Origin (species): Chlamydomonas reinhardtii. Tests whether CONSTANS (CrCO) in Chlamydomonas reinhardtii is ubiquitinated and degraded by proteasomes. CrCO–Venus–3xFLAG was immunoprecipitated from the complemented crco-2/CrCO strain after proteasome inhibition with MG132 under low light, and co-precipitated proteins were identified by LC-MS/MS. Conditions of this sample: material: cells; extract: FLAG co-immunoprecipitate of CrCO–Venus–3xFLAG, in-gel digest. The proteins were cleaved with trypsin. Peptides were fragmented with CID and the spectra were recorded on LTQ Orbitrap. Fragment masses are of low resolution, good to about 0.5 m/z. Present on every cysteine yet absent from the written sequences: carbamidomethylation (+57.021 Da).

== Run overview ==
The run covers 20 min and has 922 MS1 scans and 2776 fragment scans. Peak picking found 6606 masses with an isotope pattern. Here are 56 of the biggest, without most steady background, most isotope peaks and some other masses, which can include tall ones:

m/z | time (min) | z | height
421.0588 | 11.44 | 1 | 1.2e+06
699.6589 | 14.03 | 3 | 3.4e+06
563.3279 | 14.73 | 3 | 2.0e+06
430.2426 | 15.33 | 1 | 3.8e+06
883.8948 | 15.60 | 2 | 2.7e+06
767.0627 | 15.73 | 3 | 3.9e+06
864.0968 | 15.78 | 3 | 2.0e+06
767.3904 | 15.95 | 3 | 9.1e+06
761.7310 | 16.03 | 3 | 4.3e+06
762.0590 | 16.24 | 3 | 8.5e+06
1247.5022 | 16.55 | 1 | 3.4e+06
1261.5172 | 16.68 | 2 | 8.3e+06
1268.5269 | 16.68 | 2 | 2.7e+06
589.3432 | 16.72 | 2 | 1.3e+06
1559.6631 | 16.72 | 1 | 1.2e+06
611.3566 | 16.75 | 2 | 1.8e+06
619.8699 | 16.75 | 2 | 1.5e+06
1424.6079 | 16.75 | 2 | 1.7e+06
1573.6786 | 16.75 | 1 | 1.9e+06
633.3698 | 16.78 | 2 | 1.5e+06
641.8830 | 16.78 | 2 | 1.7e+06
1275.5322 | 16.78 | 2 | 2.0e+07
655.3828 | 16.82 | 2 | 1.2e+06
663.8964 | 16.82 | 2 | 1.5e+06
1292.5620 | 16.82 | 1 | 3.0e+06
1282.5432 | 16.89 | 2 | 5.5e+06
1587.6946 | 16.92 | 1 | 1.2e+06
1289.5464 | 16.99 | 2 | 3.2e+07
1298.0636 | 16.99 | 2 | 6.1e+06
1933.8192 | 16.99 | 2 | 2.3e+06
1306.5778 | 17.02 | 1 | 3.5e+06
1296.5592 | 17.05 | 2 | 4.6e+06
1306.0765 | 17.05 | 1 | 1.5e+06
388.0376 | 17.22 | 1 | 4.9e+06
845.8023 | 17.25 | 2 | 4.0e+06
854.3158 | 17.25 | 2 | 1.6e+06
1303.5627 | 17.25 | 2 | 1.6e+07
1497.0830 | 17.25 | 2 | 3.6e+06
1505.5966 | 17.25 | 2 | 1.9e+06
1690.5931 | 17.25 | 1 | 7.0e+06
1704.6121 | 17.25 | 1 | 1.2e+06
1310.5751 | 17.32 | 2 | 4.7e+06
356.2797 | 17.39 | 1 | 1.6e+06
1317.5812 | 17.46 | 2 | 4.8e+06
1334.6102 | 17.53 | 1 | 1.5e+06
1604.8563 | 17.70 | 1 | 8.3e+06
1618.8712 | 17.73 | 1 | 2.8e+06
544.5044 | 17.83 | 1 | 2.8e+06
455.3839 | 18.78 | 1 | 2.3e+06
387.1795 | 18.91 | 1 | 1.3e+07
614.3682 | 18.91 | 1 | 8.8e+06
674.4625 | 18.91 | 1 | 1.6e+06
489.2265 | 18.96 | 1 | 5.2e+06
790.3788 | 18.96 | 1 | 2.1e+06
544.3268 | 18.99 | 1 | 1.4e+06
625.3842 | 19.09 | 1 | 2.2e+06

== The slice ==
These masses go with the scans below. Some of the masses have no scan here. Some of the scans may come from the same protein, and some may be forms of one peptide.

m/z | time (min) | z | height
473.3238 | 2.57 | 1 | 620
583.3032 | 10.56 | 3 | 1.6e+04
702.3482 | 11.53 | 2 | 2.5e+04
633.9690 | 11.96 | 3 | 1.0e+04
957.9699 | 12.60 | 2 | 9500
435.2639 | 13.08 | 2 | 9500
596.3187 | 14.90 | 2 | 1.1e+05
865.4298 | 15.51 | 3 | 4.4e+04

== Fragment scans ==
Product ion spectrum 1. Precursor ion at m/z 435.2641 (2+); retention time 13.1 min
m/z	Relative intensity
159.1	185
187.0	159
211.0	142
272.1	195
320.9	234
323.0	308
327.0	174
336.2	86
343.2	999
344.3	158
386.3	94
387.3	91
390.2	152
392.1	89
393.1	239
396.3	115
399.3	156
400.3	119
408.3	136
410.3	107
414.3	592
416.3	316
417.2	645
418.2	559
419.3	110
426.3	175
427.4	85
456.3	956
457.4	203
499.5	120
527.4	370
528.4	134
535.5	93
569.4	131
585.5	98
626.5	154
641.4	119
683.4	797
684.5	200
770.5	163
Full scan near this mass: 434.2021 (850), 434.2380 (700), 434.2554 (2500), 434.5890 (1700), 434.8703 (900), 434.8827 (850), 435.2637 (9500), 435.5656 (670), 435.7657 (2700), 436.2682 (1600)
Peak identities:
272.1 y2+ +PR
343.2 y3+ +A
456.3 y4+ +L
569.4 y5+ +L
626.5 y6+ +G
683.4 y7+ +G
770.5 y8+ +S
187.0 b2+ +VS
414.3 b5+ +GGL
527.4 b6+ +L
396.3 b5-H2O+
159.1 a2+
426.3 precursor-H2O++
457.4 y4+ isotope
528.4 b6+ isotope
684.5 y7+ isotope
Sequence: VSGGLLAPR
Posterior probability: 0.99

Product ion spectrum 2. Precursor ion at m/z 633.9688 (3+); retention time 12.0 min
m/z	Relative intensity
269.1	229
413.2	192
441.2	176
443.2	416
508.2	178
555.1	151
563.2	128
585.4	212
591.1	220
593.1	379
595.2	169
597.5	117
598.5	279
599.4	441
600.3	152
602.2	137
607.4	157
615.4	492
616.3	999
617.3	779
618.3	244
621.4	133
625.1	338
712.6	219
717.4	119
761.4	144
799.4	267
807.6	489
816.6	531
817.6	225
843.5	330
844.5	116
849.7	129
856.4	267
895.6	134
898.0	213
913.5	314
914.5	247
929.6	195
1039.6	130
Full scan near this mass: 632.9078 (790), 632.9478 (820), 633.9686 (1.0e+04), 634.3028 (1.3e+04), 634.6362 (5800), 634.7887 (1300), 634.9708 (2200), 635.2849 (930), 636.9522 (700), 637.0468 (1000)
Peak identities:
585.4 y8+
929.6 y11+ +RGM
595.2 y14++ +MGA
413.2 b5+
598.5 b8+ +GAG
712.6 b10+ +GG
843.5 b11+ +M
593.1 b15++
856.4 b22++
844.5 b11+ isotope
Sequence: AAAQAGAGGGMGARGMGGGAGPLG
Posterior probability: 0.85

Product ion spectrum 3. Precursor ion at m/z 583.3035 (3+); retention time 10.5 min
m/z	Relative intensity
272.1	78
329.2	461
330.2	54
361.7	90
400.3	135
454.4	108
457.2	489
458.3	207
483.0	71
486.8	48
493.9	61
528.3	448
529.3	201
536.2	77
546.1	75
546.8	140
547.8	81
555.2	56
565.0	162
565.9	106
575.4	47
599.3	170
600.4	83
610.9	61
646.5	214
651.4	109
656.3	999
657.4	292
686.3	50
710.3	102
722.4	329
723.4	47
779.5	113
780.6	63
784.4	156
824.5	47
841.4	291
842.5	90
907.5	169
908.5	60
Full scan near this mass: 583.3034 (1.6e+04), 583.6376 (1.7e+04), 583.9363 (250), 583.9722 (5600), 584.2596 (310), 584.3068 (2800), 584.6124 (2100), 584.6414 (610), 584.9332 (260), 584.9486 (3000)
Peak identities:
272.1 y2+ +PR
400.3 y4+ +AG
457.2 y5+ +G
528.3 y6+ +A
599.3 y7+ +A
656.3 y8+ +G
784.4 y9+ +Q
841.4 y10+ +G
651.4 b7+
722.4 b8+ +A
361.7 b8++
779.5 b9+ +G
907.5 b10+ +Q
454.4 b10++
483.0 b11++ +G
546.8 b12++ +Q
575.4 b13++ +G
610.9 b14++ +A
646.5 b15++ +A
824.5 y10-NH3+
329.2 y3+ or b3+
710.3 y17++ or b17++
458.3 y5+ isotope
529.3 y6+ isotope
600.4 y7+ isotope
657.4 y8+ isotope
723.4 b8+ isotope
780.6 b9+ isotope
842.5 y10+ isotope
908.5 b10+ isotope
Sequence: ATRPPGAAGQGQGAAGAGPR
Posterior probability: 0.99

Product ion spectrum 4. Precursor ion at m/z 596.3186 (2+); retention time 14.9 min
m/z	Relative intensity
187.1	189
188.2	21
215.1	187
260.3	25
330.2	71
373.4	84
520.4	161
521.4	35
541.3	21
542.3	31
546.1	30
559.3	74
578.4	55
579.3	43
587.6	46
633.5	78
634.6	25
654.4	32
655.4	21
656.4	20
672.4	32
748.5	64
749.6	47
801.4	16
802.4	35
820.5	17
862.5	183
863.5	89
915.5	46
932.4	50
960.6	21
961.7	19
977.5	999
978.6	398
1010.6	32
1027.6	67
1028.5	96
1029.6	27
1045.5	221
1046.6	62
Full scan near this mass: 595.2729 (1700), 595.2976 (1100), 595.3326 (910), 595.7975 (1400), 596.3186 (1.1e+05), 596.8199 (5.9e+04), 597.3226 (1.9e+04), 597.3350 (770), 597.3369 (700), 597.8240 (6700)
Peak identities:
520.4 y4+
748.5 y6+ +VE
862.5 y7+ +N
977.5 y8+ +D
215.1 b2+ +VD
330.2 b3+ +D
672.4 b6+ +NVE
1045.5 b9+ +LLF
654.4 b6-H2O+
1027.6 b9-H2O+
1028.5 b9-NH3+
187.1 a2+
521.4 y4+ isotope
863.5 y7+ isotope
978.6 y8+ isotope
1029.6 b9-NH3+ isotope
1046.6 b9+ isotope
Sequence: VDDNVELLFK
Posterior probability: 0.90
Lower-ranked matches: VDDNVELFLK [0.05]
The peaks leave doubt about the order of one residue pair.

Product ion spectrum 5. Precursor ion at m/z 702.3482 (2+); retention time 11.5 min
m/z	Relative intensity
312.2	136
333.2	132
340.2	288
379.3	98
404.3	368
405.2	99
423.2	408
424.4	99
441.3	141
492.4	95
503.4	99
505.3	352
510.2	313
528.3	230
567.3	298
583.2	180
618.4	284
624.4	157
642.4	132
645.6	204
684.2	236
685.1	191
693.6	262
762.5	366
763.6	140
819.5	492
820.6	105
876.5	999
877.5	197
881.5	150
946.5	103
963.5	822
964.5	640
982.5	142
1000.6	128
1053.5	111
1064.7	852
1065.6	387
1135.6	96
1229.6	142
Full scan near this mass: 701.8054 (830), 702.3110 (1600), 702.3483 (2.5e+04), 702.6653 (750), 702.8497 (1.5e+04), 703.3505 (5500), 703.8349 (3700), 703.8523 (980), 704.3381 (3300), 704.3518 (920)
Peak identities:
333.2 y3+ +SAR
404.3 y4+ +A
505.3 y5+ +T
618.4 y6+ +L
762.5 y8+ +GS
819.5 y9+ +G
876.5 y10+ +G
963.5 y11+ +S
1064.7 y12+ +T
1135.6 y13+ +A
645.6 y15++ +PG
340.2 b5+
441.3 b6+ +T
528.3 b7+ +S
642.4 b9+ +GG
1000.6 b13+
1229.6 b16+ +ASA
946.5 y11-NH3+
423.2 b6-H2O+
567.3 b8-H2O+
624.4 b9-H2O+
881.5 b12-H2O+
982.5 b13-H2O+
1053.5 b14-H2O+
312.2 a5+
693.6 precursor-H2O++
405.2 y4+ isotope
424.4 b6-H2O+ isotope
763.6 y8+ isotope
820.6 y9+ isotope
877.5 y10+ isotope
964.5 y11+ isotope
1065.6 y12+ isotope
Sequence: GGPGATSGGGSLTASAR
Posterior probability: 0.99

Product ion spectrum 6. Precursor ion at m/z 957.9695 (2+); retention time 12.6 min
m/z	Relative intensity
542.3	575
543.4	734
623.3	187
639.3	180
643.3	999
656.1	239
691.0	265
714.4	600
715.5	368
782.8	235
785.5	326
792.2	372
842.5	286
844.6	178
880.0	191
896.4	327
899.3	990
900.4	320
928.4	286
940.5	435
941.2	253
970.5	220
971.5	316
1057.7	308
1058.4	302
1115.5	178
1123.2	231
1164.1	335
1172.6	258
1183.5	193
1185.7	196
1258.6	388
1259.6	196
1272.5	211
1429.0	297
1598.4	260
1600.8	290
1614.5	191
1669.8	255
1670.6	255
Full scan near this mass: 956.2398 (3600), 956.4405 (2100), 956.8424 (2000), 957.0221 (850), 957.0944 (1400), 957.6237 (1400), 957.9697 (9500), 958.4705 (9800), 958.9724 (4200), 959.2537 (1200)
Peak identities:
542.3 y6+
643.3 y7+ +T
714.4 y8+ +A
785.5 y9+ +A
842.5 y10+ +G
899.3 y11+ +G
970.5 y12+ +A
1057.7 y13+ +S
1258.6 y15+ +SN
1600.8 y19+
844.6 y20++ +S
1272.5 b15+
639.3 b7-H2O+
928.4 b10-NH3+
1183.5 b14-H2O+
1669.8 b20+ or y20-H2O+
900.4 y11+ isotope
1259.6 y15+ isotope
Sequence: NLSN(+0.98)GGLSNSAGGAATGPAAAR
Posterior probability: 0.50
Lower-ranked matches: NLSNGGLSN(+0.98)SAGGAATGPAAAR [0.35]; N(+0.98)LSNGGLSNSAGGAATGPAAAR [0.05]
The doubt is over which residue is modified.

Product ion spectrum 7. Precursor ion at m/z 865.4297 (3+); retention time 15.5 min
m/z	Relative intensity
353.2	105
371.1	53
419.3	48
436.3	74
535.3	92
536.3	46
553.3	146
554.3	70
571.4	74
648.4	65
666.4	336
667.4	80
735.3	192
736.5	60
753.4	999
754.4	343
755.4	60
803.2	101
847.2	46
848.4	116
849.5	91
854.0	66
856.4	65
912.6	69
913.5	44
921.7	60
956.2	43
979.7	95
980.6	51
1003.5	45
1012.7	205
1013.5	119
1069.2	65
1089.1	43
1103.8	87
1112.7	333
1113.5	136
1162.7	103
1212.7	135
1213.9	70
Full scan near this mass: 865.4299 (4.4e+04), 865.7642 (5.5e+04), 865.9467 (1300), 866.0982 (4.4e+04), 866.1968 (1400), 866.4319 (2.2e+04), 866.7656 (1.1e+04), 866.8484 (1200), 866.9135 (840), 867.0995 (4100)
Peak identities: none
Sequence: none found

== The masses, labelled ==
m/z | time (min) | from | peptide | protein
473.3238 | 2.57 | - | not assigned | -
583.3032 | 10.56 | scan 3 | ATRPPGAAGQGQGAAGAGPR | Uncharacterized protein (A0A2K3DIC0)
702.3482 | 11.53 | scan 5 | GGPGATSGGGSLTASAR | Uncharacterized protein (A0A2K3CP38)
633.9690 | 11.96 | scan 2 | AAAQAGAGGGMGARGMGGGAGPLG | Pan3 C-terminal knob domain-containing protein (A0A2K3DC93)
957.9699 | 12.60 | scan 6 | NLSN(+0.98)GGLSNSAGGAATGPAAAR (site uncertain) | Uncharacterized protein (A0A2K3CP38)
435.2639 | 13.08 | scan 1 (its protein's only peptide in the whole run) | VSGGLLAPR | Uncharacterized protein (A0A2K3DBV4) (rests on one peptide)
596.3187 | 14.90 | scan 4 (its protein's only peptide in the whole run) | VDDNVELLFK | RanBD1 domain-containing protein (A0A2K3E7Z1) (rests on one peptide)
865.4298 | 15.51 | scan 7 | not assigned | -

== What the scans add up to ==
- Scans 5 and 6: 2 peptides of Uncharacterized protein (CHLRE_17g703750v5, A0A2K3CP38). These scans cover residues 797-835 of its 2847 residues.